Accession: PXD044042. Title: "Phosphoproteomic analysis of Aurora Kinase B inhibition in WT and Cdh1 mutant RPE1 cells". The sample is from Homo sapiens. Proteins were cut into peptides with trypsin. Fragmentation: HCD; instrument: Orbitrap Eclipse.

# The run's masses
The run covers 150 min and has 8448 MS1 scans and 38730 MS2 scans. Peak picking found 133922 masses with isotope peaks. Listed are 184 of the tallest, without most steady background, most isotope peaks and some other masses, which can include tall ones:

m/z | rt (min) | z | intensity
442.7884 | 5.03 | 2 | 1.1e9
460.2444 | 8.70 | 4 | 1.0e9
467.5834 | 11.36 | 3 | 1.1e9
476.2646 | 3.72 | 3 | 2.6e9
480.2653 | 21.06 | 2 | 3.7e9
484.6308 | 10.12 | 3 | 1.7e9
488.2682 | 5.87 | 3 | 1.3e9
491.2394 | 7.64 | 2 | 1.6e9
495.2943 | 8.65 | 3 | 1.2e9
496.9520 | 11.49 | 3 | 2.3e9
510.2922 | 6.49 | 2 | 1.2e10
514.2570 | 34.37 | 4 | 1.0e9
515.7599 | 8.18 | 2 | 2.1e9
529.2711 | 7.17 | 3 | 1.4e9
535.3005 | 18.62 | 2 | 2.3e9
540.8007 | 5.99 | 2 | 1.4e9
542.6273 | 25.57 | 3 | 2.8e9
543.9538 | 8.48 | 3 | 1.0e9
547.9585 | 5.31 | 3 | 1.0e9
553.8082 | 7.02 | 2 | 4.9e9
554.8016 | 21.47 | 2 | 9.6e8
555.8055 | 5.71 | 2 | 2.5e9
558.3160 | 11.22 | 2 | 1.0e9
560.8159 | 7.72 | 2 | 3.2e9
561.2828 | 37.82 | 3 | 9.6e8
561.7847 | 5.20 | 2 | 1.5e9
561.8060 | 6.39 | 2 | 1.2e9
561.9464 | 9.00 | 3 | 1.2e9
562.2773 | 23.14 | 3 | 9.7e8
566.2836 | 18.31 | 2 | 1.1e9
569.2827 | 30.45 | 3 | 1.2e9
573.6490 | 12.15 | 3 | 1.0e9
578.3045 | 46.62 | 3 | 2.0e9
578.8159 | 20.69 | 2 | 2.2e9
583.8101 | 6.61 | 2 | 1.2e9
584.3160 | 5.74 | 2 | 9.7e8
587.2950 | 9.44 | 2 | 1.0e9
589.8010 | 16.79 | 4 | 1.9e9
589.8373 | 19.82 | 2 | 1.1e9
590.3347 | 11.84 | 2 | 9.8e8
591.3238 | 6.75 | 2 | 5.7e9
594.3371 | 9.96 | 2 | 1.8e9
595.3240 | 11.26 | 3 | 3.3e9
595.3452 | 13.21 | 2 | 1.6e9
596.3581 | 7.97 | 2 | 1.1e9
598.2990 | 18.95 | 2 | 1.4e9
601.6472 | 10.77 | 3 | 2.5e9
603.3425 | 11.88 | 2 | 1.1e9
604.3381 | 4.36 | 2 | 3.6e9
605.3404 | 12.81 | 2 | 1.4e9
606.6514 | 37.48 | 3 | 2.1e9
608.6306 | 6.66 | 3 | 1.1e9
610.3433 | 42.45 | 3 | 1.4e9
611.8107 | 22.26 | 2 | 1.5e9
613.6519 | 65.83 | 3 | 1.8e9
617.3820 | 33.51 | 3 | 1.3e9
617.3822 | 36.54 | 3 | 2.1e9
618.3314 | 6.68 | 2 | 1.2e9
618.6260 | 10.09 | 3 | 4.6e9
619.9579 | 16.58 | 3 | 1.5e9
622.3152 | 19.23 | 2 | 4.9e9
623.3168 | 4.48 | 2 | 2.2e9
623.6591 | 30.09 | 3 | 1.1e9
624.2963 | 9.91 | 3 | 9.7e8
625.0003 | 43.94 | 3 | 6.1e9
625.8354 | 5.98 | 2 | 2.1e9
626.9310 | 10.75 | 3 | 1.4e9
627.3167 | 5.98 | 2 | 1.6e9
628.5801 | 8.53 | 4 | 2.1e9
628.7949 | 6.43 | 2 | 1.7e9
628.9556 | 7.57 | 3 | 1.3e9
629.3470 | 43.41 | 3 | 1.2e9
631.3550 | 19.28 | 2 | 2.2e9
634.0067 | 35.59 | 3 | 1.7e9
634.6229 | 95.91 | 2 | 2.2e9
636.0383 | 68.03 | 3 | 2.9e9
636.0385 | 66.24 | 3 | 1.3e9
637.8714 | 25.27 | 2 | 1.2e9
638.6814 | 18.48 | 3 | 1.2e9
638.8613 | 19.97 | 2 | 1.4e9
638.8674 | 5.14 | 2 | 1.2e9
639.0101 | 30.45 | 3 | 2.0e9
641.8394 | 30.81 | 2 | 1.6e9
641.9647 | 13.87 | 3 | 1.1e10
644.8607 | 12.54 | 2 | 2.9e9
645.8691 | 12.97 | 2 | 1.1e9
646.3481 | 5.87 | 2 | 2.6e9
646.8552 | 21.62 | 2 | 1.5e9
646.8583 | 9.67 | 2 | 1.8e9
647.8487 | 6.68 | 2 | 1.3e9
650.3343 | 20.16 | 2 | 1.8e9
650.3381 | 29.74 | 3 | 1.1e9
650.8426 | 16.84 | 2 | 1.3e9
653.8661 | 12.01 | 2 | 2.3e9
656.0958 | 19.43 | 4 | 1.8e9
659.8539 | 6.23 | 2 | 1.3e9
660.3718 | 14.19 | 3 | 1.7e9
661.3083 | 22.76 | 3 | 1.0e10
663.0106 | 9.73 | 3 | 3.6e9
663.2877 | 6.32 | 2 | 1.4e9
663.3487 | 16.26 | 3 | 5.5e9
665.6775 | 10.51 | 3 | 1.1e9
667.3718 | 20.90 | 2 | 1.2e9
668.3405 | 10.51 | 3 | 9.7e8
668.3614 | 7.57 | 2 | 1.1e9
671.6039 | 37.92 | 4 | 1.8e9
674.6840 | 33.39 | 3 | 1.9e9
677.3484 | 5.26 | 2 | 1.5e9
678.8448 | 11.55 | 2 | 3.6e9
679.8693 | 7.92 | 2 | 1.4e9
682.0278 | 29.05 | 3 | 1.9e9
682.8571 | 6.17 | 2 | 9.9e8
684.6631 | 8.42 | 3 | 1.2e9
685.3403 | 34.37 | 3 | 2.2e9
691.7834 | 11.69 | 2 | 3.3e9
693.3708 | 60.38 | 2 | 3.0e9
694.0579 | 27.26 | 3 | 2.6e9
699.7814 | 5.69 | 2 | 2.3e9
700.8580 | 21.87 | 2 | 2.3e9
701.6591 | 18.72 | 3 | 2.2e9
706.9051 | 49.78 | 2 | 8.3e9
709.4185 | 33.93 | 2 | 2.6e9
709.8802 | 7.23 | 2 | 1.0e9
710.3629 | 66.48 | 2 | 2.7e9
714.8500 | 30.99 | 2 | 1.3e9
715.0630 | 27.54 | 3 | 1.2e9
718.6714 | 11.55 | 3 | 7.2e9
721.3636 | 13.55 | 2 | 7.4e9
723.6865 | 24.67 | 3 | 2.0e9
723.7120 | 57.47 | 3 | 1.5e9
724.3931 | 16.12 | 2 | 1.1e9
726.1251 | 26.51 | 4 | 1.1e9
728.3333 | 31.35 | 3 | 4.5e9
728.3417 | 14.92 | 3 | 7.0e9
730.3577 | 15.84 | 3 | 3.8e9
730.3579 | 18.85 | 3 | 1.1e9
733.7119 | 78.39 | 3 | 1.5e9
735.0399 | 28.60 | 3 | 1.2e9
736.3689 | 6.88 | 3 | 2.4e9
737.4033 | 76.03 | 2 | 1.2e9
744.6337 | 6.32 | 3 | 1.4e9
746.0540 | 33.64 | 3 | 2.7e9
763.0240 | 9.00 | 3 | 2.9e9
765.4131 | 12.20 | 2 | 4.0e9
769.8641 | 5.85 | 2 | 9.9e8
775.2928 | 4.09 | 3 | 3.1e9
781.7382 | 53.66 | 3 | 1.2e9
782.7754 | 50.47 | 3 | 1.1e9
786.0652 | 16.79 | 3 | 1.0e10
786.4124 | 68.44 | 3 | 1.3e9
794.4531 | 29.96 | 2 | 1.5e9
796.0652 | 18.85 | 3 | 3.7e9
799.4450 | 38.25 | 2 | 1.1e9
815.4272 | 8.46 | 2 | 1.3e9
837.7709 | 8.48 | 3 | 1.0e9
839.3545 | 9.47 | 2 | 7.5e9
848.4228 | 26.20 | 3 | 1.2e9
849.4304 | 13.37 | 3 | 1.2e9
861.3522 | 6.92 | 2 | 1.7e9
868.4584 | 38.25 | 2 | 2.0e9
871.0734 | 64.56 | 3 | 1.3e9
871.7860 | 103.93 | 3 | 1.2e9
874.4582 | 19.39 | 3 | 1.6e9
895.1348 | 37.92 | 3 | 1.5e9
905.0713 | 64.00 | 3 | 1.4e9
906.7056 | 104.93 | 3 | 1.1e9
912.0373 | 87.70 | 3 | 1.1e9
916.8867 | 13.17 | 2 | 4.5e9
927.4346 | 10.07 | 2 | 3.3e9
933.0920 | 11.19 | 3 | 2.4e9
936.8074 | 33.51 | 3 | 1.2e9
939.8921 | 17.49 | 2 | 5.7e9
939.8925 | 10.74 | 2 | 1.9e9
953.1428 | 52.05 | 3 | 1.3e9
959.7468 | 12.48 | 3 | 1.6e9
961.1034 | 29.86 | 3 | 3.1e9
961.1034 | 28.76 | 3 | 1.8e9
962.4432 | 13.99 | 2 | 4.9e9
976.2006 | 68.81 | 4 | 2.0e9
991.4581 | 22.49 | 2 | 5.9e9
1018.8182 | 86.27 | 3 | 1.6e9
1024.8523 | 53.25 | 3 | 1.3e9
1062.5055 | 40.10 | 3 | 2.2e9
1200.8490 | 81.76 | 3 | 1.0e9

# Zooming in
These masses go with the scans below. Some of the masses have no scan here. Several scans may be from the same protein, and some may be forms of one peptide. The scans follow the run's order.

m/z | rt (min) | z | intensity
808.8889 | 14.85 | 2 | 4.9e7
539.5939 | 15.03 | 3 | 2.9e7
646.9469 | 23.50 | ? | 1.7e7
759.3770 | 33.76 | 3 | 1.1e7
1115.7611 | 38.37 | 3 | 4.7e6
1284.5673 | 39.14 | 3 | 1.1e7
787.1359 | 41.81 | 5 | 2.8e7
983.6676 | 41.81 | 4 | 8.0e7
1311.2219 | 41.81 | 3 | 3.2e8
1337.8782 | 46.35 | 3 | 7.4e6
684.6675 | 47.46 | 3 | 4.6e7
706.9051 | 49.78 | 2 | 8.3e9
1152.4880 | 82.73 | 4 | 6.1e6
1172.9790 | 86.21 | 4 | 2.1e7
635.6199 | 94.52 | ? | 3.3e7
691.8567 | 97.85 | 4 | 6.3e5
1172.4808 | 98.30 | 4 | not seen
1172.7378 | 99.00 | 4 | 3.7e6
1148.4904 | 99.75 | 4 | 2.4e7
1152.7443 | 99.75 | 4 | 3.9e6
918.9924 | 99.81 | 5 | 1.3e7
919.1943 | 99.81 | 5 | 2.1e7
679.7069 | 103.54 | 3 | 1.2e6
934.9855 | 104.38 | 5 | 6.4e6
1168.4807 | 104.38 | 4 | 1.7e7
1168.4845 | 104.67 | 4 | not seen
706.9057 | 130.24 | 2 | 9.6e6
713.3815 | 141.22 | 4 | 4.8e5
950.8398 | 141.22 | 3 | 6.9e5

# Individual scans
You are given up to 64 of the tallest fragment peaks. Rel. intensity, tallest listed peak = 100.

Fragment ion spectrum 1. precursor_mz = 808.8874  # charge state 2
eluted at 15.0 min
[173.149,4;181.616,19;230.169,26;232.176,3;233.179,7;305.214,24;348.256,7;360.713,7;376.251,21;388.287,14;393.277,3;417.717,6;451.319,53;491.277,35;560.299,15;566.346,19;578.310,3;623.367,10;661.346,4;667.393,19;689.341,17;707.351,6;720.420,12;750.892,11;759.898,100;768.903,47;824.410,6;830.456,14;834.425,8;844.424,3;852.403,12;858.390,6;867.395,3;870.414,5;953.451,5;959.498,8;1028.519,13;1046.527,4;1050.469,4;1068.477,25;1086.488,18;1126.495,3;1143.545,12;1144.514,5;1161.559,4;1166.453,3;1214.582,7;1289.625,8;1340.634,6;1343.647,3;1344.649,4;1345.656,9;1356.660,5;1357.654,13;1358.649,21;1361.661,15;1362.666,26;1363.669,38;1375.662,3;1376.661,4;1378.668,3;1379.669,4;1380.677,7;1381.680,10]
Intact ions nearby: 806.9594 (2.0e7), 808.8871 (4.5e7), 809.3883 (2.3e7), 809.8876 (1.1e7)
Best hit: (tmtpro)-ADS(ph)EYTDK(tmtpro) (confidence 99%)
Identified fragments:
whole tag 305.214
a1 348.256
b1 376.251
y1 451.319
b2 491.277
b3-98 560.299
y2 566.346
y3 667.393
b4-98 689.341
precursor-98^2 759.898
y4 830.456
b5-98 852.403
b6-98 953.451
y5 959.498
y6-98 1028.519
b7-98 1068.477
y6 1126.495
y7-98 1143.545
b7 1166.453

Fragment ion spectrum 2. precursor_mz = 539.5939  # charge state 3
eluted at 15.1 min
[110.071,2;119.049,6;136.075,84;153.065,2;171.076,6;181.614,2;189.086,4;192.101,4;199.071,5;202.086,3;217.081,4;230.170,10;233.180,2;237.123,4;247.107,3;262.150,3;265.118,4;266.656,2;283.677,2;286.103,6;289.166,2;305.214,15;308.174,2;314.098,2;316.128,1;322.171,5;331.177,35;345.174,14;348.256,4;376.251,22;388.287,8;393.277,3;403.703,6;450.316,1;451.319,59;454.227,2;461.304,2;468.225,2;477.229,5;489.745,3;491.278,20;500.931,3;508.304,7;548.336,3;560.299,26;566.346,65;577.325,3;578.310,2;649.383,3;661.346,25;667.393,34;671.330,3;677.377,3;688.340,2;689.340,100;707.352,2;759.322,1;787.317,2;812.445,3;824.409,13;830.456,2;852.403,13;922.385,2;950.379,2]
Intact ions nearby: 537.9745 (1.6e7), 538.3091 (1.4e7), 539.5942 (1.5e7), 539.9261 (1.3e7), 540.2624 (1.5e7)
The same neutral mass as scan 1, in a different charge state and at about the same time. Recurring here: that scan's b1, b2, y1, y2, y3 and y4.
Best hit: (tmtpro)-ADS(ph)EYTDK(tmtpro) (confidence 99%)
Identified fragments:
imm(Y) 136.075
internal TD-28 189.086
internal TD-18 199.071
internal TD 217.081
internal YT-28 237.123
internal YT-18 247.107
internal YT 265.118
y2^2 283.677
whole tag 305.214
a1 348.256
b1 376.251
y1 451.319
b2 491.278
y2-18 548.336
b3-98 560.299
y2 566.346
y3-18 649.383
y3 667.393
b4-98 689.340
a4 759.322
b4 787.317
y4-18 812.445
y4 830.456
b5-98 852.403
a5 922.385
b5 950.379

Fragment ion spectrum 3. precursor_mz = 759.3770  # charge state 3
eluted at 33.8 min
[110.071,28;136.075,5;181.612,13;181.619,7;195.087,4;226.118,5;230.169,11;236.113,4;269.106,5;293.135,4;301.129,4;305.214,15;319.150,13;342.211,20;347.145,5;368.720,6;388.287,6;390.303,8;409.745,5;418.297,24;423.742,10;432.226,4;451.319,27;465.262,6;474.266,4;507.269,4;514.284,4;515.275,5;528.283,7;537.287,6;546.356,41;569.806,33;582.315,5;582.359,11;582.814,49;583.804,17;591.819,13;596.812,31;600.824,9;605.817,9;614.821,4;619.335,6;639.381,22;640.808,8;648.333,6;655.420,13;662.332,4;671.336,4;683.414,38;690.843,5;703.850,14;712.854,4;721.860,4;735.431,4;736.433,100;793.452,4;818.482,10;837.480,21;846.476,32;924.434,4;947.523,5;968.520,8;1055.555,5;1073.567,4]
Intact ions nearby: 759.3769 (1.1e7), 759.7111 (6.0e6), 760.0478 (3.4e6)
Best hit: (tmtpro)-LQHYTS(ph)GHMTPGMK(tmtpro) (confidence 95%)
Identified fragments:
imm(H) 110.071
imm(Y) 136.075
internal GH 195.087
internal HM 269.106
internal HY 301.129
whole tag 305.214
b3^2 342.211
y4^2 368.720
a1 390.303
b1 418.297
b4^2 423.742
y1 451.319
b5-18^2 465.262
b5^2 474.266
b7-98^2 537.287
b2 546.356
y2 582.359
b8-98^2 605.817
y3 639.381
a3 655.420
b9-98^2 671.336
b3 683.414
b10-98^2 721.860
y4 736.433
a4 818.482
y5 837.480
b4 846.476
b5 947.523
y6 968.520
b7-98 1073.567

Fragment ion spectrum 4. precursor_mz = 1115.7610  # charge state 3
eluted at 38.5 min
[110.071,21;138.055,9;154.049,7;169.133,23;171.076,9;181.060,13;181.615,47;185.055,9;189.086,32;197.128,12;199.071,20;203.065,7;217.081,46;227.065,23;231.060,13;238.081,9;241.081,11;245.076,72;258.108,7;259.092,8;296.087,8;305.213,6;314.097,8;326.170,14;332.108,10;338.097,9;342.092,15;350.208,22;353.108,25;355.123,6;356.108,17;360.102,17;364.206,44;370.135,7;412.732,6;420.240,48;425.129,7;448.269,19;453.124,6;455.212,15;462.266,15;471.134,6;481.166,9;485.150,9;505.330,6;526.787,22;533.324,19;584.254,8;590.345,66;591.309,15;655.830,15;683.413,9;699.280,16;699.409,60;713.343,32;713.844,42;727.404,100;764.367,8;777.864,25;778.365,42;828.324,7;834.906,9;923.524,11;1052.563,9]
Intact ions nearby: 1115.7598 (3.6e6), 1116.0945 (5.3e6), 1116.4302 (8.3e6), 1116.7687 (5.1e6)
Best hit: (tmtpro)-DLGHPVEEEDELESGDQEDEDDES(ph)ED (confidence 45%); or (tmtpro)-DLGHPVEEEDELES(ph)GDQEDEDDESED (confidence 40%)
These differ only in where the modification sits.
Identified fragments under the best match:
imm(H) 110.071
internal PV-28 169.133
internal ES-28 189.086
internal PV 197.128
internal ES-18 199.071
internal DD-28 203.065
internal ES 217.081
internal DD 231.060
internal EE-18 241.081
y2-18 245.076
internal QE 258.108
internal EE 259.092
whole tag 305.213
internal PVE 326.170
y3-98 332.108
internal DED-18 342.092
internal DED 360.102
b4^2 364.206
b5^2 412.732
b1 420.240
internal PVEE 455.212
b6^2 462.266
a2 505.330
b7^2 526.787
b2 533.324
internal PVEEE 584.254
b3 590.345
b8^2 591.309
b9^2 655.830
internal PVEEED 699.280
a4 699.409
b10^2 713.343
b10^2 13C 713.844
b4 727.404
b11^2 777.864
b11^2 13C 778.365
b6 923.524
b7 1052.563

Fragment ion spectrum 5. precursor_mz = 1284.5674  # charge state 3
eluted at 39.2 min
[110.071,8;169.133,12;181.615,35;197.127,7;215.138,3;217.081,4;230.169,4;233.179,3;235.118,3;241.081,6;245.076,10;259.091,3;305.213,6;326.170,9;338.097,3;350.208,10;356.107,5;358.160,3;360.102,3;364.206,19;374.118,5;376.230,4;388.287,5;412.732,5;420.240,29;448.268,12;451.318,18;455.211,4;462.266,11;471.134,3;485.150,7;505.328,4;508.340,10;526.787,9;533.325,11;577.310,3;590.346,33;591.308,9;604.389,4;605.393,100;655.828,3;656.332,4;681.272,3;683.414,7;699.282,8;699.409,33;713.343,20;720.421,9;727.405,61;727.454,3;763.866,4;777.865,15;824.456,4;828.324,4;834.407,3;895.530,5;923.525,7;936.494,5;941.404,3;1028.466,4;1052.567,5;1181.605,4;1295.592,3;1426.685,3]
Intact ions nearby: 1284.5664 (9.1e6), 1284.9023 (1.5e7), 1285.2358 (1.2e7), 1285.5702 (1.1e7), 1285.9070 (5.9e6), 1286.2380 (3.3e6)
Best hit: (tmtpro)-DLGHPVEEEDELESGDQEDEDDESEDPGK(tmtpro) (confidence 99%)
Identified fragments:
imm(H) 110.071
internal PV-28 169.133
internal PV 197.127
internal ES 217.081
internal HP 235.118
internal EE-18 241.081
internal ED 245.076
internal EE 259.091
whole tag 305.213
internal PVE 326.170
internal EED-18 356.107
internal VEE 358.160
internal DED 360.102
b4^2 364.206
internal EED 374.118
b5^2 412.732
b1 420.240
y1 451.318
internal PVEE 455.211
b6^2 462.266
a2 505.328
y2 508.340
b7^2 526.787
b2 533.325
b3 590.346
b8^2 591.308
y3 605.393
b9^2 655.828
b9^2 13C 656.332
internal PVEEED 699.282
a4 699.409
b10^2 713.343
y4 720.421
b4 727.405
b11^2 777.865
b5 824.456
b12^2 834.407
a6 895.530
b6 923.525
y6 936.494
b16^2 1028.466
b7 1052.567
b8 1181.605
y9 1295.592

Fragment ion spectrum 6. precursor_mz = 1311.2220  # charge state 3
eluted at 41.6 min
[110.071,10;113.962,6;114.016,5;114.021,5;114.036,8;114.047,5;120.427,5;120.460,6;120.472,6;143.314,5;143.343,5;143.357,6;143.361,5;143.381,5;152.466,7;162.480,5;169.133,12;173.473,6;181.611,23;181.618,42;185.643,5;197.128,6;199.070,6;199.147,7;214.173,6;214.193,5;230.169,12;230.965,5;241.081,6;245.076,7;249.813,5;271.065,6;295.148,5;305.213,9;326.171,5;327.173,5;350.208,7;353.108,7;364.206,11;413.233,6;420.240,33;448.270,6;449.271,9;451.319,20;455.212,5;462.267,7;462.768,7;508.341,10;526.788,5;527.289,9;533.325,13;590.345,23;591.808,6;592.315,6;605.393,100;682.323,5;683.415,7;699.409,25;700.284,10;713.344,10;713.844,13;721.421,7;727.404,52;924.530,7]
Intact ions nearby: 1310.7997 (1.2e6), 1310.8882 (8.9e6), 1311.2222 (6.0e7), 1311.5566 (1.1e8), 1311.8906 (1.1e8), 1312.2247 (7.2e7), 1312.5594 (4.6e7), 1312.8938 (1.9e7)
Against scan 5, this peptide measures about 79.96 Da heavier. The peaks in common include scan 5's b4, b4^2, b6^2, b7^2, b10^2, y1, y2 and y3.
Best hit: (tmtpro)-DLGHPVEEEDELESGDQEDEDDES(ph)EDPGK(tmtpro) (confidence 55%); or (tmtpro)-DLGHPVEEEDELES(ph)GDQEDEDDESEDPGK(tmtpro) (confidence 30%)
These differ only in where the modification sits.
Identified fragments under the best match:
imm(H) 110.071
internal PV-28 169.133
internal PV 197.128
internal ED 245.076
whole tag 305.213
internal PVE 326.171
b4^2 364.206
b1 420.240
y1 451.319
internal PVEE 455.212
b6^2 462.267
b6^2 13C 462.768
y2 508.341
b7^2 526.788
b2 533.325
b3 590.345
y3 605.393
a4 699.409
b10^2 713.344
b10^2 13C 713.844
b4 727.404

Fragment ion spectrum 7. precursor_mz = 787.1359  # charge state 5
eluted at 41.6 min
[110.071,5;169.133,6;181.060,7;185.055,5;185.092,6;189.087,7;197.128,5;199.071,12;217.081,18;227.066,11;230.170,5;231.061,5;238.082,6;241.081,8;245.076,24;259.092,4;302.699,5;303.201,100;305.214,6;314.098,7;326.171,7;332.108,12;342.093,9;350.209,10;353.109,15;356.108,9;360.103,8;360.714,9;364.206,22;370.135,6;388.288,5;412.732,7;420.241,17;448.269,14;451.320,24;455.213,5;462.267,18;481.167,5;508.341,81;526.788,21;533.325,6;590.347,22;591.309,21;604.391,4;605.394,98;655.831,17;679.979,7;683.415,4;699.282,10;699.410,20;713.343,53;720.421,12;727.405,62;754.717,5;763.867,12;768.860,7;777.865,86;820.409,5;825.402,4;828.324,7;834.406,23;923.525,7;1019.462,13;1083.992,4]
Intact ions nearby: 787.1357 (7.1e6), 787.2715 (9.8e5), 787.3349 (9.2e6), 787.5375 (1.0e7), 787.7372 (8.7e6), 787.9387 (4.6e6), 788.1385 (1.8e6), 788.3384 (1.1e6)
Compared with scan 5, this peptide measures about 79.96 Da heavier. Recurring here: scan 5's b9^2, b10^2, b11^2, b12^2, y1, y2, y3 and y4.
Best hit: (tmtpro)-DLGHPVEEEDELES(ph)GDQEDEDDESEDPGK(tmtpro) (confidence 90%); or (tmtpro)-DLGHPVEEEDELESGDQEDEDDES(ph)EDPGK(tmtpro) (confidence 10%)
These differ only in where the modification sits.
Identified fragments under the best match:
imm(H) 110.071
internal PV-28 169.133
internal ES-28 189.087
internal PV 197.128
internal ES-18 199.071
internal ES 217.081
internal ED-18 227.066
internal DD 231.061
internal EE-18 241.081
internal ED 245.076
internal EE 259.092
y3^2 303.201
whole tag 305.214
internal DES-18 314.098
internal PVE 326.171
internal DES 332.108
internal DED-18 342.093
internal DED 360.103
y4^2 360.714
b4^2 364.206
b5^2 412.732
b1 420.241
y1 451.320
internal PVEE 455.213
b6^2 462.267
y2 508.341
b7^2 526.788
b2 533.325
b3 590.347
b8^2 591.309
y3 605.394
b9^2 655.831
internal PVEEED 699.282
a4 699.410
b10^2 713.343
y4 720.421
b4 727.405
b11-18^2 768.860
b11^2 777.865
b12-18^2 825.402
b12^2 834.406
b6 923.525
b16-98^2 1019.462

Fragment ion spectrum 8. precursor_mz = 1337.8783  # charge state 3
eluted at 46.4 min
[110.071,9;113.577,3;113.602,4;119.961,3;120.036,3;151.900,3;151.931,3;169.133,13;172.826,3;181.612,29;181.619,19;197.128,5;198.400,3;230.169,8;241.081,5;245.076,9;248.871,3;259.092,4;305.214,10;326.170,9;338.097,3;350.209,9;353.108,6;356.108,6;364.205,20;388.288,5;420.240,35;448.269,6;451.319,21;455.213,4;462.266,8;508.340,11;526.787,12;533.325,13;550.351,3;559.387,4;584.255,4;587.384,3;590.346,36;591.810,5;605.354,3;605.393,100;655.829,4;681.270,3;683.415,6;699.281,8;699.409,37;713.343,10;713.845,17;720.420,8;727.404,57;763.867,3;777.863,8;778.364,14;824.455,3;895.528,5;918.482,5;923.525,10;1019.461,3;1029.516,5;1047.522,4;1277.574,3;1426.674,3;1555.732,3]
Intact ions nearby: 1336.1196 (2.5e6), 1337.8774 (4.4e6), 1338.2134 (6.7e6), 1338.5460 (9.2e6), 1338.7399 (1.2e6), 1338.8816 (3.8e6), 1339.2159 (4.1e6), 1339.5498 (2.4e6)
Against scan 7, this peptide measures about 79.97 Da heavier. Shared peaks include scan 7's b7^2, b9^2, b10^2, b11^2, y1, y2, y3 and y4.
Best hit: (tmtpro)-DLGHPVEEEDELES(ph)GDQEDEDDES(ph)EDPGK(tmtpro) (confidence 99%)
Identified fragments:
imm(H) 110.071
internal PV-28 169.133
internal PV 197.128
internal EE-18 241.081
internal ED 245.076
internal EE 259.092
whole tag 305.214
internal PVE 326.170
b4^2 364.205
b1 420.240
y1 451.319
internal PVEE 455.213
b6^2 462.266
y2 508.340
b7^2 526.787
b2 533.325
internal PVEEE 584.255
y3-18 587.384
b3 590.346
y3 605.393
b9^2 655.829
internal PVEEED 699.281
a4 699.409
b10^2 713.343
y4 720.420
b4 727.404
b11^2 777.863
b11^2 13C 778.364
b5 824.455
a6 895.528
y6-98 918.482
b6 923.525
b16-98^2 1019.461
y7-98 1047.522
y9-98 1277.574

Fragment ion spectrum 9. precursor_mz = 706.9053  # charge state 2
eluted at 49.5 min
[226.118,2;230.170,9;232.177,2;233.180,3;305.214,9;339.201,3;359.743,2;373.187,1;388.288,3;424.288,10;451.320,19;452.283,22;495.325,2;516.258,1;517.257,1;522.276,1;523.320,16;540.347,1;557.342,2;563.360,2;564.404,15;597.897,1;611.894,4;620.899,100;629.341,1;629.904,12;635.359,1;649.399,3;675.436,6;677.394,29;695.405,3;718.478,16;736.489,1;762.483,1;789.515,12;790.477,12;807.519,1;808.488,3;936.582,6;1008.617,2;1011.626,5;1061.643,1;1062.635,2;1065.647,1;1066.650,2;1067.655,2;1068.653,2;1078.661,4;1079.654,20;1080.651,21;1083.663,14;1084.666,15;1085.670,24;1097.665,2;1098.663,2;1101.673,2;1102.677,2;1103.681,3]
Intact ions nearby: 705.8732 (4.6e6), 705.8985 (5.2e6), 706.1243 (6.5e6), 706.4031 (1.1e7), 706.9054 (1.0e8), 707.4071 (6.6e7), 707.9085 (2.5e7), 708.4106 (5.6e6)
Best hit: unknown

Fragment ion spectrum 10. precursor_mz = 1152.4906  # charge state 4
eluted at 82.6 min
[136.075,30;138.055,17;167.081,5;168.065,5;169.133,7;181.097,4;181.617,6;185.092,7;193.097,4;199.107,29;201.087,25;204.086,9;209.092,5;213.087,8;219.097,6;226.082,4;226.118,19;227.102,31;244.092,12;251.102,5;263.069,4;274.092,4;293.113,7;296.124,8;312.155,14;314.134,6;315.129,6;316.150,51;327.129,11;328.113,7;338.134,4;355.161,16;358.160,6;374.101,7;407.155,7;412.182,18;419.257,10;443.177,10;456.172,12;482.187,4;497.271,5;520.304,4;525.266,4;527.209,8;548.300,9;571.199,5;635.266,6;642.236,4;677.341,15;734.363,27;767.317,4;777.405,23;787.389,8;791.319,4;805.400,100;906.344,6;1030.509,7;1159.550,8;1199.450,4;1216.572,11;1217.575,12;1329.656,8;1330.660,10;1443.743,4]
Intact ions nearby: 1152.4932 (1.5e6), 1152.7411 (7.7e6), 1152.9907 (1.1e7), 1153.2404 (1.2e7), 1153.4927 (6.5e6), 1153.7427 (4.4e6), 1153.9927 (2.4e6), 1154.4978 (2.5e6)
Best hit: (tmtpro)-NEEGAPQEGILEDMPVDPDNEAYEM(ox)PSEEGYQDYEPEA (confidence 45%); or (tmtpro)-NEEGAPQEGILEDM(ox)PVDPDNEAYEMPSEEGYQDYEPEA (confidence 45%)
These differ only in where the modification sits.
Identified fragments under the best match:
imm(Y) 136.075
internal PS-18 167.081
internal PS 185.092
internal EP-28 199.107
y2-18 201.087
internal EP-18 209.092
internal DP 213.087
y2 219.097
internal NE-18 226.082
internal PQ 226.118
internal EP 227.102
internal NE 244.092
internal YE 293.113
internal PSE-18 296.124
internal PVD 312.155
internal PSE 314.134
internal QEG 315.129
y3 316.150
internal PDN 327.129
internal DPD 328.113
internal PQE 355.161
internal LED 358.160
internal YQD 407.155
internal PQEG 412.182
b1 419.257
internal PSEE 443.177
internal PDNE 456.172
a2 520.304
internal PQEGI 525.266
internal PDNEA 527.209
b2 548.300
b3 677.341
b4 734.363
a5 777.405
b5-18 787.389
b5 805.400
b7 1030.509
b8 1159.550
b9 1216.572
b9 13C 1217.575
b10 1329.656
b10 13C 1330.660

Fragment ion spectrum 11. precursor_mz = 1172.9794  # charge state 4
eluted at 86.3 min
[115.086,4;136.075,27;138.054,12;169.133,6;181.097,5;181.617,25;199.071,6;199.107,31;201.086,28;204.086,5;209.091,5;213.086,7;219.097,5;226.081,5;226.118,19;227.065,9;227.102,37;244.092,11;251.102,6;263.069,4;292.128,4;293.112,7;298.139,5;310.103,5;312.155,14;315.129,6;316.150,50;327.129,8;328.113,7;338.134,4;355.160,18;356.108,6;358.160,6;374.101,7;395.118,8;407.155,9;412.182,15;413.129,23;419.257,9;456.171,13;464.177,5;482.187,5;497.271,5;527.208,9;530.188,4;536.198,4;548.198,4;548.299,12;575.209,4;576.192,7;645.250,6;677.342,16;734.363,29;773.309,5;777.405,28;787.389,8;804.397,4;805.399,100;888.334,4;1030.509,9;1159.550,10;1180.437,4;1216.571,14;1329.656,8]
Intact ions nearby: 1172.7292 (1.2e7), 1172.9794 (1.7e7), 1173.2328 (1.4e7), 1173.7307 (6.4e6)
Best hit: (tmtpro)-NEEGAPQEGILEDM(ox)PVDPDNEAYEMPS(ph)EEGYQDYEPEA selected as M+2 (confidence 40%); or (tmtpro)-NEEGAPQEGILEDMPVDPDNEAYEM(ox)PSEEGY(ph)QDYEPEA selected as M+2 (confidence 10%); or (tmtpro)-NEEGAPQEGILEDM(ox)PVDPDNEAYEMPSEEGY(ph)QDYEPEA selected as M+2 (confidence 10%); or (tmtpro)-NEEGAPQEGILEDM(ox)PVDPDNEAYEMPSEEGYQDY(ph)EPEA selected as M+2 (confidence 10%)
These differ only in where the modification sits.
Identified fragments under the best match:
imm(Y) 136.075
internal EP-28 199.107
y2-18 201.086
internal EP-18 209.091
internal DP 213.086
y2 219.097
internal NE-18 226.081
internal PQ 226.118
internal EP 227.102
internal NE 244.092
internal DM(ox) 263.069
internal YQ 292.128
internal YE 293.112
y3-18 298.139
internal PVD 312.155
internal QEG 315.129
y3 316.150
internal PDN 327.129
internal DPD 328.113
internal PQE 355.160
internal LED 358.160
internal YQD 407.155
internal PQEG 412.182
b1 419.257
internal PDNE 456.171
internal GYQD 464.177
internal PDNEA 527.208
internal QDYE 536.198
b2 548.299
b3 677.342
b4 734.363
a5 777.405
b5-18 787.389
b5 805.399
b7 1030.509
b8 1159.550
b9 1216.571
b10 1329.656

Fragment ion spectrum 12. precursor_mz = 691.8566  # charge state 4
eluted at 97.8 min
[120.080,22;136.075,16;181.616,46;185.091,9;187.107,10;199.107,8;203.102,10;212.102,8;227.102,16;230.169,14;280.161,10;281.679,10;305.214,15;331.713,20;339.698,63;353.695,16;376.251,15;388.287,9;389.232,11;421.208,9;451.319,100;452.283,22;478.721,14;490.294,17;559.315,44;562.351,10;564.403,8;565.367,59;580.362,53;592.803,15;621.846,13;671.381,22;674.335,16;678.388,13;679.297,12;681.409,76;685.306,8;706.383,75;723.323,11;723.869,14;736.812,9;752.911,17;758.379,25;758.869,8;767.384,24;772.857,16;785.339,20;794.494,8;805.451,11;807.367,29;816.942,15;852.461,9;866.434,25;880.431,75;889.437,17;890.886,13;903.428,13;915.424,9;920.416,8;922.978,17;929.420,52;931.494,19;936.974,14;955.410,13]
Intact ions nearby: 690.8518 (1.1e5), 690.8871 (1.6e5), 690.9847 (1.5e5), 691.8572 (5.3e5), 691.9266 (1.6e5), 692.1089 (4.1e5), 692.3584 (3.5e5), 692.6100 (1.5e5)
Best hit: no reliable match

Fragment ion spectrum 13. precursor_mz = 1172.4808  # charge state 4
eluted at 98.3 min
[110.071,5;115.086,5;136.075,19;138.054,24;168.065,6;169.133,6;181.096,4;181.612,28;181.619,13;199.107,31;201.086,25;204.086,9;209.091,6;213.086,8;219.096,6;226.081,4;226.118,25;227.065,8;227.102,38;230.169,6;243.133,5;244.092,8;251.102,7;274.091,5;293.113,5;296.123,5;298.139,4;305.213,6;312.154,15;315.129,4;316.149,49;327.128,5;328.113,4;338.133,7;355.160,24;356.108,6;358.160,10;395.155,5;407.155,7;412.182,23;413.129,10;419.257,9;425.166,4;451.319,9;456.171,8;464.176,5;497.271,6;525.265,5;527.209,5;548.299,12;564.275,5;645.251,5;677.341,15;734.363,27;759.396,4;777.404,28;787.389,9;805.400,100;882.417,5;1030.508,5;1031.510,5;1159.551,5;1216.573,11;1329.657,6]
Best hit: (tmtpro)-NEEGAPQEGILEDM(ox)PVDPDNEAYEMPS(ph)EEGYQDYEPEA (confidence 40%); or (tmtpro)-NEEGAPQEGILEDM(ox)PVDPDNEAYEMPSEEGY(ph)QDYEPEA (confidence 10%); or (tmtpro)-NEEGAPQEGILEDM(ox)PVDPDNEAYEMPSEEGYQDY(ph)EPEA (confidence 10%); or (tmtpro)-NEEGAPQEGILEDMPVDPDNEAY(ph)EM(ox)PSEEGYQDYEPEA (confidence 10%)
These differ only in where the modification sits.
Identified fragments under the best match:
imm(Y) 136.075
y2-18 201.086
y2 219.096
internal GAP 226.118
y3-18 298.139
whole tag 305.213
internal PVD 312.154
internal QEG 315.129
y3 316.149
internal PDN 327.128
internal DPD 328.113
internal PQE 355.160
internal LED 358.160
internal YQD 407.155
internal PQEG 412.182
b1 419.257
internal PDNE 456.171
internal GYQD 464.176
internal PQEGI 525.265
internal PDNEA 527.209
b2 548.299
b3 677.341
b4 734.363
a5 777.404
b5-18 787.389
b5 805.400
b7 1030.508
b7 13C 1031.510
b8 1159.551
b9 1216.573
b10 1329.657

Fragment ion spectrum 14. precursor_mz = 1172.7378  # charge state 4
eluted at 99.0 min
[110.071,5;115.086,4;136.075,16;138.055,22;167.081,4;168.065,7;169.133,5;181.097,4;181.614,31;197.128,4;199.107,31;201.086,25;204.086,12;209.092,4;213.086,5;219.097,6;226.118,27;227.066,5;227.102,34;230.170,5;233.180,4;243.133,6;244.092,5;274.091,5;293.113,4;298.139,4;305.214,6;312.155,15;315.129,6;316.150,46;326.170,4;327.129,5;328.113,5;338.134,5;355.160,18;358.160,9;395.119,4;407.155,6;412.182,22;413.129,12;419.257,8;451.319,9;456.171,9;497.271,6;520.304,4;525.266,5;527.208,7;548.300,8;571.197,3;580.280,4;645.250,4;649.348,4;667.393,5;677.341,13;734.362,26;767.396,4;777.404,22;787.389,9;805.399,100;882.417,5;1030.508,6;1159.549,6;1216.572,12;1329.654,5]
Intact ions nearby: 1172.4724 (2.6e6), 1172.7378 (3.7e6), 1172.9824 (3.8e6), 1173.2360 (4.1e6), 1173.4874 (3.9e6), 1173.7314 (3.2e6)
Best hit: (tmtpro)-NEEGAPQEGILEDM(ox)PVDPDNEAYEMPS(ph)EEGYQDYEPEA selected as M+1 (confidence 45%); or (tmtpro)-NEEGAPQEGILEDMPVDPDNEAYEM(ox)PSEEGY(ph)QDYEPEA selected as M+1 (confidence 10%); or (tmtpro)-NEEGAPQEGILEDM(ox)PVDPDNEAYEMPSEEGY(ph)QDYEPEA selected as M+1 (confidence 10%); or (tmtpro)-NEEGAPQEGILEDM(ox)PVDPDNEAY(ph)EMPSEEGYQDYEPEA selected as M+1 (confidence 10%)
These differ only in where the modification sits.
Identified fragments under the best match:
imm(Y) 136.075
internal PV-28 169.133
internal PV 197.128
internal EP-28 199.107
y2-18 201.086
internal EP-18 209.092
internal DP 213.086
y2 219.097
internal PQ 226.118
internal EP 227.102
internal LE 243.133
internal NE 244.092
internal YE 293.113
y3-18 298.139
whole tag 305.214
internal PVD 312.155
internal QEG 315.129
y3 316.150
internal PDN 327.129
internal DPD 328.113
internal PQE 355.160
internal LED 358.160
internal YQD 407.155
internal PQEG 412.182
b1 419.257
internal PDNE 456.171
a2 520.304
internal PQEGI 525.266
internal PDNEA 527.208
b2 548.300
a3 649.348
b3 677.341
b4 734.362
a5 777.404
b5-18 787.389
b5 805.399
b7 1030.508
b8 1159.549
b9 1216.572
b10 1329.654

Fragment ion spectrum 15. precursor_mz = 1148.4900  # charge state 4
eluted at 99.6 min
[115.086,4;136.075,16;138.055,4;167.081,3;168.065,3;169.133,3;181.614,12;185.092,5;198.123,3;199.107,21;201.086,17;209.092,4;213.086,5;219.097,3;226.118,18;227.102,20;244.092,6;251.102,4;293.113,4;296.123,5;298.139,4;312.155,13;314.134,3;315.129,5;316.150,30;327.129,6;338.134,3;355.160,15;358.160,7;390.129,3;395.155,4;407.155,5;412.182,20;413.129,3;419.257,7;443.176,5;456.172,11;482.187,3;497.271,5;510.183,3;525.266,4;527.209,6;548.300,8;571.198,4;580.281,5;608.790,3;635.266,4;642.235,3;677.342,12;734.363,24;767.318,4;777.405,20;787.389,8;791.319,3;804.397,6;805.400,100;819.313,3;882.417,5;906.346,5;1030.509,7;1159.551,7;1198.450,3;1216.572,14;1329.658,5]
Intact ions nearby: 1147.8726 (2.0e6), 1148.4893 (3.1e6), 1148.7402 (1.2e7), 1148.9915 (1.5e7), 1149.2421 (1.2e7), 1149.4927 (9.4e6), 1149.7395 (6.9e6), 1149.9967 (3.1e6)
Best hit: (tmtpro)-NEEGAPQEGILEDMPVDPDNEAYEMPSEEGYQDYEPEA (confidence 90%)
Identified fragments:
imm(Y) 136.075
internal PS-18 167.081
internal PS 185.092
internal PQ-28 198.123
internal EP-28 199.107
y2-18 201.086
internal EP-18 209.092
internal DP 213.086
y2 219.097
internal PQ 226.118
internal EP 227.102
internal NE 244.092
internal YE 293.113
internal PSE-18 296.123
y3-18 298.139
internal PVD 312.155
internal PSE 314.134
internal QEG 315.129
y3 316.150
internal PDN 327.129
internal PQE 355.160
internal LED 358.160
internal YQD 407.155
internal PQEG 412.182
b1 419.257
internal PSEE 443.176
internal PDNE 456.172
internal PQEGI 525.266
internal PDNEA 527.209
b2 548.300
b3 677.342
b4 734.363
a5 777.405
b5-18 787.389
b5 805.400
b7 1030.509
b8 1159.551
b9 1216.572
b10 1329.658

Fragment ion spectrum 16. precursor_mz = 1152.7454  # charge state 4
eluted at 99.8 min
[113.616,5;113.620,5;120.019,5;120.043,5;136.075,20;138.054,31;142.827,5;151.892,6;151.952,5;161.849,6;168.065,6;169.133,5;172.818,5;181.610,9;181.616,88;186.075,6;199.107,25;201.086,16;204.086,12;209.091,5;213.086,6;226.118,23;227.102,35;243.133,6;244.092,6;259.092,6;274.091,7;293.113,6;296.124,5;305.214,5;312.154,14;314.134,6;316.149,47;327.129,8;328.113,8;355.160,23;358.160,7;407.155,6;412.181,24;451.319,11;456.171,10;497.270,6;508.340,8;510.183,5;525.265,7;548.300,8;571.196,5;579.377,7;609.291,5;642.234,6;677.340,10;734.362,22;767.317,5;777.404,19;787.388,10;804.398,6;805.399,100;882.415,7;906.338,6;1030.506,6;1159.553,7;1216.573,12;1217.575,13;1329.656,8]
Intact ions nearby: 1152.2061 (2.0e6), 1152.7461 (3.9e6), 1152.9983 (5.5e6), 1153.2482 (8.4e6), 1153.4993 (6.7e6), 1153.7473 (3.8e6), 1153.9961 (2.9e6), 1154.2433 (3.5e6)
Best hit: (tmtpro)-NEEGAPQEGILEDMPVDPDNEAYEM(ox)PSEEGYQDYEPEA selected as M+1 (confidence 30%); or (tmtpro)-NEEGAPQEGILEDM(ox)PVDPDNEAYEMPSEEGYQDYEPEA selected as M+1 (confidence 25%)
These differ only in where the modification sits.
Identified fragments under the best match:
imm(Y) 136.075
y2-18 201.086
internal GAP 226.118
internal PSE-18 296.124
whole tag 305.214
internal PVD 312.154
internal PSE 314.134
y3 316.149
internal PDN 327.129
internal DPD 328.113
internal PQE 355.160
internal LED 358.160
internal YQD 407.155
internal PQEG 412.181
internal PDNE 456.171
internal PQEGI 525.265
b2 548.300
b3 677.340
b4 734.362
a5 777.404
b5-18 787.388
b5 805.399
b7 1030.506
b8 1159.553
b9 1216.573
b9 13C 1217.575
b10 1329.656

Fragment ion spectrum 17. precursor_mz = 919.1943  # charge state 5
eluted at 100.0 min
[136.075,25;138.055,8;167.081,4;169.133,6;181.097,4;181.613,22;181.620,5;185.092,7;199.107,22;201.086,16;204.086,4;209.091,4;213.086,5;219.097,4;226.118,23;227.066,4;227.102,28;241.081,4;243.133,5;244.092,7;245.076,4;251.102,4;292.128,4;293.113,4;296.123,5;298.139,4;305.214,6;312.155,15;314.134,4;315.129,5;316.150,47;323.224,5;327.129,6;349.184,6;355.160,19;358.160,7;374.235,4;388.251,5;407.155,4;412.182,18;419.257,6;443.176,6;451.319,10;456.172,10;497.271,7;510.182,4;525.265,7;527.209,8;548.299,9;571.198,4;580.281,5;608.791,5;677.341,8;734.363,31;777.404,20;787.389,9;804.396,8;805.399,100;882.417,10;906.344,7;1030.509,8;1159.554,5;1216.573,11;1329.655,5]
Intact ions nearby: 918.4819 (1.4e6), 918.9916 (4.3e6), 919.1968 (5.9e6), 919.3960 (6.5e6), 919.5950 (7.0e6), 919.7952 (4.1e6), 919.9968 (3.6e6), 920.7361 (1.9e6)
Best hit: (tmtpro)-NEEGAPQEGILEDMPVDPDNEAYEMPSEEGYQDYEPEA selected as M+1 (confidence 90%)
Identified fragments:
imm(Y) 136.075
internal PS-18 167.081
internal PS 185.092
internal EP-28 199.107
y2-18 201.086
internal EP-18 209.091
internal DP 213.086
y2 219.097
internal PQ 226.118
internal ED-18 227.066
internal EP 227.102
internal LE 243.133
internal NE 244.092
internal ED 245.076
internal YQ 292.128
internal YE 293.113
internal PSE-18 296.123
y3-18 298.139
whole tag 305.214
internal PVD 312.155
internal PSE 314.134
internal QEG 315.129
y3 316.150
internal PDN 327.129
internal PQE 355.160
internal LED 358.160
internal YQD 407.155
internal PQEG 412.182
b1 419.257
internal PSEE 443.176
internal PDNE 456.172
internal PQEGI 525.265
internal PDNEA 527.209
b2 548.299
b3 677.341
b4 734.363
a5 777.404
b5-18 787.389
b5 805.399
b7 1030.509
b8 1159.554
b9 1216.573
b10 1329.655

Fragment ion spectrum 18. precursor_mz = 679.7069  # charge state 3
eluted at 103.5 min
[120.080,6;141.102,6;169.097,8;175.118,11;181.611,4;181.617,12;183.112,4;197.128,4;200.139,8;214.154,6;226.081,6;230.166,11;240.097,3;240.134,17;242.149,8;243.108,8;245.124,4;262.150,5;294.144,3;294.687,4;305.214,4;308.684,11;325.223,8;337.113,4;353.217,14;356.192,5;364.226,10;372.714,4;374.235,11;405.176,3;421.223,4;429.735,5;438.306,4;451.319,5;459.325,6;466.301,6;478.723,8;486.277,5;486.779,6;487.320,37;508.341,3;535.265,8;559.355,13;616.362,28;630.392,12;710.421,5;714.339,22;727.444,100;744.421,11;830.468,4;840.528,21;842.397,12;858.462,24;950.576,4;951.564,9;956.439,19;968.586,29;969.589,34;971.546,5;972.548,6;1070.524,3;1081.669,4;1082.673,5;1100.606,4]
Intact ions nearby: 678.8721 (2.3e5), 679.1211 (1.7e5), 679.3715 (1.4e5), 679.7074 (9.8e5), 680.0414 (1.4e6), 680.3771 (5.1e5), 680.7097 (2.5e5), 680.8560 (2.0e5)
Best hit: (tmtpro)-S(ph)LEQNIQLPAALLSR (confidence 99%)
Identified fragments:
internal PA-28 141.102
internal PA 169.097
y1 175.118
internal IQ-28 214.154
internal PAA 240.134
internal IQ 242.149
internal QN 243.108
y2-17 245.124
y2 262.150
whole tag 305.214
internal LPAA 353.217
internal QNI 356.192
y7^2 364.226
internal PAALL 466.301
b2-98 487.320
y5 559.355
b3-98 616.362
y6 630.392
y7-17 710.421
b3 714.339
y7 727.444
b4-98 744.421
y8 840.528
b4 842.397
b5-98 858.462
y9-18 950.576
y9-17 951.564
b5 956.439
y9 968.586
y9 13C 969.589
b6-98 971.546
b6-98 13C 972.548
y10 1081.669
y10 13C 1082.673

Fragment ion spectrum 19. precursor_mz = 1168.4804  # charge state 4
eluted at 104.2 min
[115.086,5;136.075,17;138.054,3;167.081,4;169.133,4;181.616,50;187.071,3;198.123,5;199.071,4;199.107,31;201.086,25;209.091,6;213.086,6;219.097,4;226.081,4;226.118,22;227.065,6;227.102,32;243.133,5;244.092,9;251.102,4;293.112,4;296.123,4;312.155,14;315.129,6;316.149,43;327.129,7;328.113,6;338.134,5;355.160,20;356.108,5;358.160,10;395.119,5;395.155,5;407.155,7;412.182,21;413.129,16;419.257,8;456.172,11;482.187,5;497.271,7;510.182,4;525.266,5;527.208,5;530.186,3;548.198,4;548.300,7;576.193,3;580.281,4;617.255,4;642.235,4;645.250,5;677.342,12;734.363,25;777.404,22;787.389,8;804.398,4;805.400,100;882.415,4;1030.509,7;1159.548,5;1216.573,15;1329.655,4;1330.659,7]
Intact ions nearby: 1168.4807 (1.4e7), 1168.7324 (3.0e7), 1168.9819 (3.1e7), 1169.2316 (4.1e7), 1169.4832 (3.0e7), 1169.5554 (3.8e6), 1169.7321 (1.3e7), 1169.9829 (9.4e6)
Best hit: (tmtpro)-NEEGAPQEGILEDMPVDPDNEAYEMPS(ph)EEGYQDYEPEA (confidence 50%); or (tmtpro)-NEEGAPQEGILEDMPVDPDNEAYEMPSEEGY(ph)QDYEPEA (confidence 15%); or (tmtpro)-NEEGAPQEGILEDMPVDPDNEAY(ph)EMPSEEGYQDYEPEA (confidence 15%); or (tmtpro)-NEEGAPQEGILEDMPVDPDNEAYEMPSEEGYQDY(ph)EPEA (confidence 10%)
These differ only in where the modification sits.
Identified fragments under the best match:
imm(Y) 136.075
y2-18 201.086
y2 219.097
internal GAP 226.118
internal PVD 312.155
internal QEG 315.129
y3 316.149
internal PDN 327.129
internal DPD 328.113
internal PQE 355.160
internal LED 358.160
internal YQD 407.155
internal PQEG 412.182
b1 419.257
internal PDNE 456.172
internal PQEGI 525.266
internal PDNEA 527.208
b2 548.300
b3 677.342
b4 734.363
a5 777.404
b5-18 787.389
b5 805.400
b7 1030.509
b8 1159.548
b9 1216.573
b10 1329.655

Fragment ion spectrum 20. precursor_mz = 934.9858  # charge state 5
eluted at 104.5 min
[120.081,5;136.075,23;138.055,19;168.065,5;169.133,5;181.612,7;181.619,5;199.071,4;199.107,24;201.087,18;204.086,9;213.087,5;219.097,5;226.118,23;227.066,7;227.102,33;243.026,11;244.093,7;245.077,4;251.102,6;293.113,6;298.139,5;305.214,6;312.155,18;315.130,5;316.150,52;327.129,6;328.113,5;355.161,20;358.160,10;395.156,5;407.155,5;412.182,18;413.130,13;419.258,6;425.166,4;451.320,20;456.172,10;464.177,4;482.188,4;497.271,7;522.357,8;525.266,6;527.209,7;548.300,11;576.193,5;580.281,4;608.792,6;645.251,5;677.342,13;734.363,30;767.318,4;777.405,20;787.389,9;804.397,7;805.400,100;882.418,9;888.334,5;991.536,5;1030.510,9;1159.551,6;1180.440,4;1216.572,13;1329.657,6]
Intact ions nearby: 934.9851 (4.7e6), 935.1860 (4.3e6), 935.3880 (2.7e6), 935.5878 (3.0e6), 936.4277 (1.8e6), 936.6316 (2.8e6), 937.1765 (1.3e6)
Best hit: (tmtpro)-NEEGAPQEGILEDMPVDPDNEAYEMPS(ph)EEGYQDYEPEA (confidence 40%); or (tmtpro)-NEEGAPQEGILEDMPVDPDNEAYEMPSEEGYQDY(ph)EPEA (confidence 15%); or (tmtpro)-NEEGAPQEGILEDMPVDPDNEAYEMPSEEGY(ph)QDYEPEA (confidence 15%); or (tmtpro)-NEEGAPQEGILEDMPVDPDNEAY(ph)EMPSEEGYQDYEPEA (confidence 15%)
These differ only in where the modification sits.
Identified fragments under the best match:
imm(Y) 136.075
internal EP-28 199.107
y2-18 201.087
internal DP 213.087
y2 219.097
internal PQ 226.118
internal ED-18 227.066
internal EP 227.102
internal NE 244.093
internal ED 245.077
internal YE 293.113
y3-18 298.139
whole tag 305.214
internal PVD 312.155
internal QEG 315.130
y3 316.150
internal PDN 327.129
internal DPD 328.113
internal PQE 355.161
internal LED 358.160
internal YQD 407.155
internal PQEG 412.182
b1 419.258
internal PDNE 456.172
internal GYQD 464.177
internal PQEGI 525.266
internal PDNEA 527.209
b2 548.300
b3 677.342
b4 734.363
a5 777.405
b5-18 787.389
b5 805.400
b7 1030.510
b8 1159.551
b9 1216.572
b10 1329.657

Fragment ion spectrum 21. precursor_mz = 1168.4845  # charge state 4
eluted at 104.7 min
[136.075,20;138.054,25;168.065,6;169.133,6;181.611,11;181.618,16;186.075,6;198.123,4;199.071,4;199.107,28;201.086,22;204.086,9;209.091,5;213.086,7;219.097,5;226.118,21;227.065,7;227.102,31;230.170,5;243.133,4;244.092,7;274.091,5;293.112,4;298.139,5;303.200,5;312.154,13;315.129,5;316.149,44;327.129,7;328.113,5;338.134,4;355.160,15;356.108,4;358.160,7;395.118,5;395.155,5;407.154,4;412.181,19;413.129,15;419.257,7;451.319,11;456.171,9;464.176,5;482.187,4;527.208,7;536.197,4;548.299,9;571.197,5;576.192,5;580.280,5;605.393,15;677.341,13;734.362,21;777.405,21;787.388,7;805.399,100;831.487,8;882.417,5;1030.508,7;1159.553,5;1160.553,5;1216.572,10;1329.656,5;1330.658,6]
Best hit: (tmtpro)-NEEGAPQEGILEDMPVDPDNEAYEMPS(ph)EEGYQDYEPEA (confidence 45%); or (tmtpro)-NEEGAPQEGILEDMPVDPDNEAYEMPSEEGYQDY(ph)EPEA (confidence 15%); or (tmtpro)-NEEGAPQEGILEDMPVDPDNEAYEMPSEEGY(ph)QDYEPEA (confidence 15%); or (tmtpro)-NEEGAPQEGILEDMPVDPDNEAY(ph)EMPSEEGYQDYEPEA (confidence 15%)
These differ only in where the modification sits.
Identified fragments under the best match:
imm(Y) 136.075
y2-18 201.086
y2 219.097
internal GAP 226.118
y3-18 298.139
internal PVD 312.154
internal QEG 315.129
y3 316.149
internal PDN 327.129
internal DPD 328.113
internal PQE 355.160
internal LED 358.160
internal YQD 407.154
internal PQEG 412.181
b1 419.257
internal PDNE 456.171
internal GYQD 464.176
internal PDNEA 527.208
internal QDYE 536.197
b2 548.299
b3 677.341
b4 734.362
a5 777.405
b5-18 787.388
b5 805.399
b7 1030.508
b8 1159.553
b8 13C 1160.553
b9 1216.572
b10 1329.656
b10 13C 1330.658

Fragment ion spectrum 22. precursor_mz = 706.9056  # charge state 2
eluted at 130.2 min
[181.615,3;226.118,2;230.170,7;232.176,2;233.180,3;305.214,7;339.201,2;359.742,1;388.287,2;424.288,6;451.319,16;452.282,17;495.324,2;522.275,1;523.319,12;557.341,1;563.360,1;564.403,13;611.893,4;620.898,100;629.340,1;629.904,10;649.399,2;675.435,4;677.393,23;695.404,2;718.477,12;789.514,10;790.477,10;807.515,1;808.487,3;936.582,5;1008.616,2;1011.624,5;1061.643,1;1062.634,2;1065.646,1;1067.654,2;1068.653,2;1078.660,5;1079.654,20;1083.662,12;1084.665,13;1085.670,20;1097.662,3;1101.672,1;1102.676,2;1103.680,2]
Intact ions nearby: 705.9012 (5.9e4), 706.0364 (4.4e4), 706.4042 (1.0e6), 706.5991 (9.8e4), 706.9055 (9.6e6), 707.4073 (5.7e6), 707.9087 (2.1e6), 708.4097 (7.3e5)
Best hit: none found

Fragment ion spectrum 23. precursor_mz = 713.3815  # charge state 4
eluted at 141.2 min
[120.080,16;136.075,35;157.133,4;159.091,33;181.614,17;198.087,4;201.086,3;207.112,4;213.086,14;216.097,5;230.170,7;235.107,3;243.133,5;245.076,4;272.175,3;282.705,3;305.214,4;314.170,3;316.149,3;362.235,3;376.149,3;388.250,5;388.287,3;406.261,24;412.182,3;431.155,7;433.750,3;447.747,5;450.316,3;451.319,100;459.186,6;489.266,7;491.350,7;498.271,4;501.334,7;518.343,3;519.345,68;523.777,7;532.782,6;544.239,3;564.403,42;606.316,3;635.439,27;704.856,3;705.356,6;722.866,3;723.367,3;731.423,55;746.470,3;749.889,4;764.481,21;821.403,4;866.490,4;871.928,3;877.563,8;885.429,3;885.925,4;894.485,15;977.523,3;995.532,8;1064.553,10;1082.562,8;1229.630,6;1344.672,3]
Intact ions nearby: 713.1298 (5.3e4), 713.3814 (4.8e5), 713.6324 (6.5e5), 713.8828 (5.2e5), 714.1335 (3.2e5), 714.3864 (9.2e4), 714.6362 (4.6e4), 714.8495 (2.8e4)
Best hit: (tmtpro)-TIPDYTSFNTVDEWLEAIK(tmtpro) (confidence 99%)
Identified fragments:
imm(F) 120.080
imm(Y) 136.075
imm(W) 159.091
internal NT-18 198.087
internal EA 201.086
internal SF-28 207.112
internal PD 213.086
internal NT 216.097
internal SF 235.107
internal LE 243.133
internal DE 245.076
y2^2 282.705
whole tag 305.214
internal LEA 314.170
internal TVD 316.149
internal PDY 376.149
b1 406.261
internal DEW 431.155
y1 451.319
a2 491.350
b2-18 501.334
b2 519.345
internal DEWL 544.239
y2 564.403
y3 635.439
b4 731.423
y4-18 746.470
y4 764.481
a5 866.490
y5 877.563
b5 894.485
b6-18 977.523
b6 995.532
b7-18 1064.553
b7 1082.562
b8 1229.630

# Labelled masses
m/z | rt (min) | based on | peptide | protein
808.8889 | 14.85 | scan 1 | (tmtpro)-ADS(ph)EYTDK(tmtpro) | EPHB2
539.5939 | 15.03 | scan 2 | (tmtpro)-ADS(ph)EYTDK(tmtpro) | EPHB2
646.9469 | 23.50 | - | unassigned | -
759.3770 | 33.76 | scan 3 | (tmtpro)-LQHYTS(ph)GHMTPGMK(tmtpro) | EPHB2
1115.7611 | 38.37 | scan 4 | (tmtpro)-DLGHPVEEEDELESGDQEDEDDES(ph)ED (site uncertain) | USO1
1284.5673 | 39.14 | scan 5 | (tmtpro)-DLGHPVEEEDELESGDQEDEDDESEDPGK(tmtpro) | USO1
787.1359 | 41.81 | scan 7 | (tmtpro)-DLGHPVEEEDELES(ph)GDQEDEDDESEDPGK(tmtpro) (site uncertain) | USO1
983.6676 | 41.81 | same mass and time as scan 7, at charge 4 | (tmtpro)-DLGHPVEEEDELES(ph)GDQEDEDDESEDPGK(tmtpro) (site uncertain) | USO1
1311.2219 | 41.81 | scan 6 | (tmtpro)-DLGHPVEEEDELESGDQEDEDDES(ph)EDPGK(tmtpro) (site uncertain) | USO1
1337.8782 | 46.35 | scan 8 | (tmtpro)-DLGHPVEEEDELES(ph)GDQEDEDDES(ph)EDPGK(tmtpro) | USO1
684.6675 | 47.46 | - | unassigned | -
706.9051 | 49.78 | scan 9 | unassigned | -
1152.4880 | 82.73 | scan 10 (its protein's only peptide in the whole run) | (tmtpro)-NEEGAPQEGILEDMPVDPDNEAYEM(ox)PSEEGYQDYEPEA (site uncertain) | SNCA (rests on one peptide)
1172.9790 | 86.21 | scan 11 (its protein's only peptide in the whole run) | (tmtpro)-NEEGAPQEGILEDM(ox)PVDPDNEAYEMPS(ph)EEGYQDYEPEA selected as M+2 (only a guess) | SNCA, if the peptide is right (rests on one peptide)
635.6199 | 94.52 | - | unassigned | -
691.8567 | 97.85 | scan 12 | unassigned | -
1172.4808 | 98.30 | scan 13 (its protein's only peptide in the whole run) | (tmtpro)-NEEGAPQEGILEDM(ox)PVDPDNEAYEMPS(ph)EEGYQDYEPEA (only a guess) | SNCA, if the peptide is right (rests on one peptide)
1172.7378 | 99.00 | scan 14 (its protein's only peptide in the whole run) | (tmtpro)-NEEGAPQEGILEDM(ox)PVDPDNEAYEMPS(ph)EEGYQDYEPEA selected as M+1 (only a guess) | SNCA, if the peptide is right (rests on one peptide)
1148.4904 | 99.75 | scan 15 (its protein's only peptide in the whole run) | (tmtpro)-NEEGAPQEGILEDMPVDPDNEAYEMPSEEGYQDYEPEA | SNCA (rests on one peptide)
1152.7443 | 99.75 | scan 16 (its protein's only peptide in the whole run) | (tmtpro)-NEEGAPQEGILEDMPVDPDNEAYEM(ox)PSEEGYQDYEPEA selected as M+1 (only a guess) | SNCA, if the peptide is right (rests on one peptide)
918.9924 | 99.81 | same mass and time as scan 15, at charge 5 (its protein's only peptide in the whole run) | (tmtpro)-NEEGAPQEGILEDMPVDPDNEAYEMPSEEGYQDYEPEA | SNCA (rests on one peptide)
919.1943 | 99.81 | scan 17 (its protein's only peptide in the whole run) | (tmtpro)-NEEGAPQEGILEDMPVDPDNEAYEMPSEEGYQDYEPEA selected as M+1 | SNCA (rests on one peptide)
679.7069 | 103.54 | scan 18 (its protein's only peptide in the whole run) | (tmtpro)-S(ph)LEQNIQLPAALLSR | MCM7 (rests on one peptide)
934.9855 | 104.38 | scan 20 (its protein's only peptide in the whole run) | (tmtpro)-NEEGAPQEGILEDMPVDPDNEAYEMPS(ph)EEGYQDYEPEA (site uncertain) | SNCA (rests on one peptide)
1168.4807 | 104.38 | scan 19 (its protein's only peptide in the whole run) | (tmtpro)-NEEGAPQEGILEDMPVDPDNEAYEMPS(ph)EEGYQDYEPEA (site uncertain) | SNCA (rests on one peptide)
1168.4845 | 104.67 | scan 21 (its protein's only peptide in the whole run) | (tmtpro)-NEEGAPQEGILEDMPVDPDNEAYEMPS(ph)EEGYQDYEPEA (site uncertain) | SNCA (rests on one peptide)
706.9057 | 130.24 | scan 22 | unassigned | -
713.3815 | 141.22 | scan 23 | (tmtpro)-TIPDYTSFNTVDEWLEAIK(tmtpro) | EPHB2
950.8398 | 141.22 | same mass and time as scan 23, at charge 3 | (tmtpro)-TIPDYTSFNTVDEWLEAIK(tmtpro) | EPHB2

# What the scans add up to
- Scans 1, 2, 3 and 23: 3 peptides of Ephrin type-B receptor 2 (EPHB2, P29323). These scans cover residues 573-594 and 908-926 of its 1055 residues.
- Scans 4, 5, 6, 7 and 8: 2 peptides of General vesicular transport factor p115 (USO1, O60763). These scans cover residues 929-957 of its 962 residues.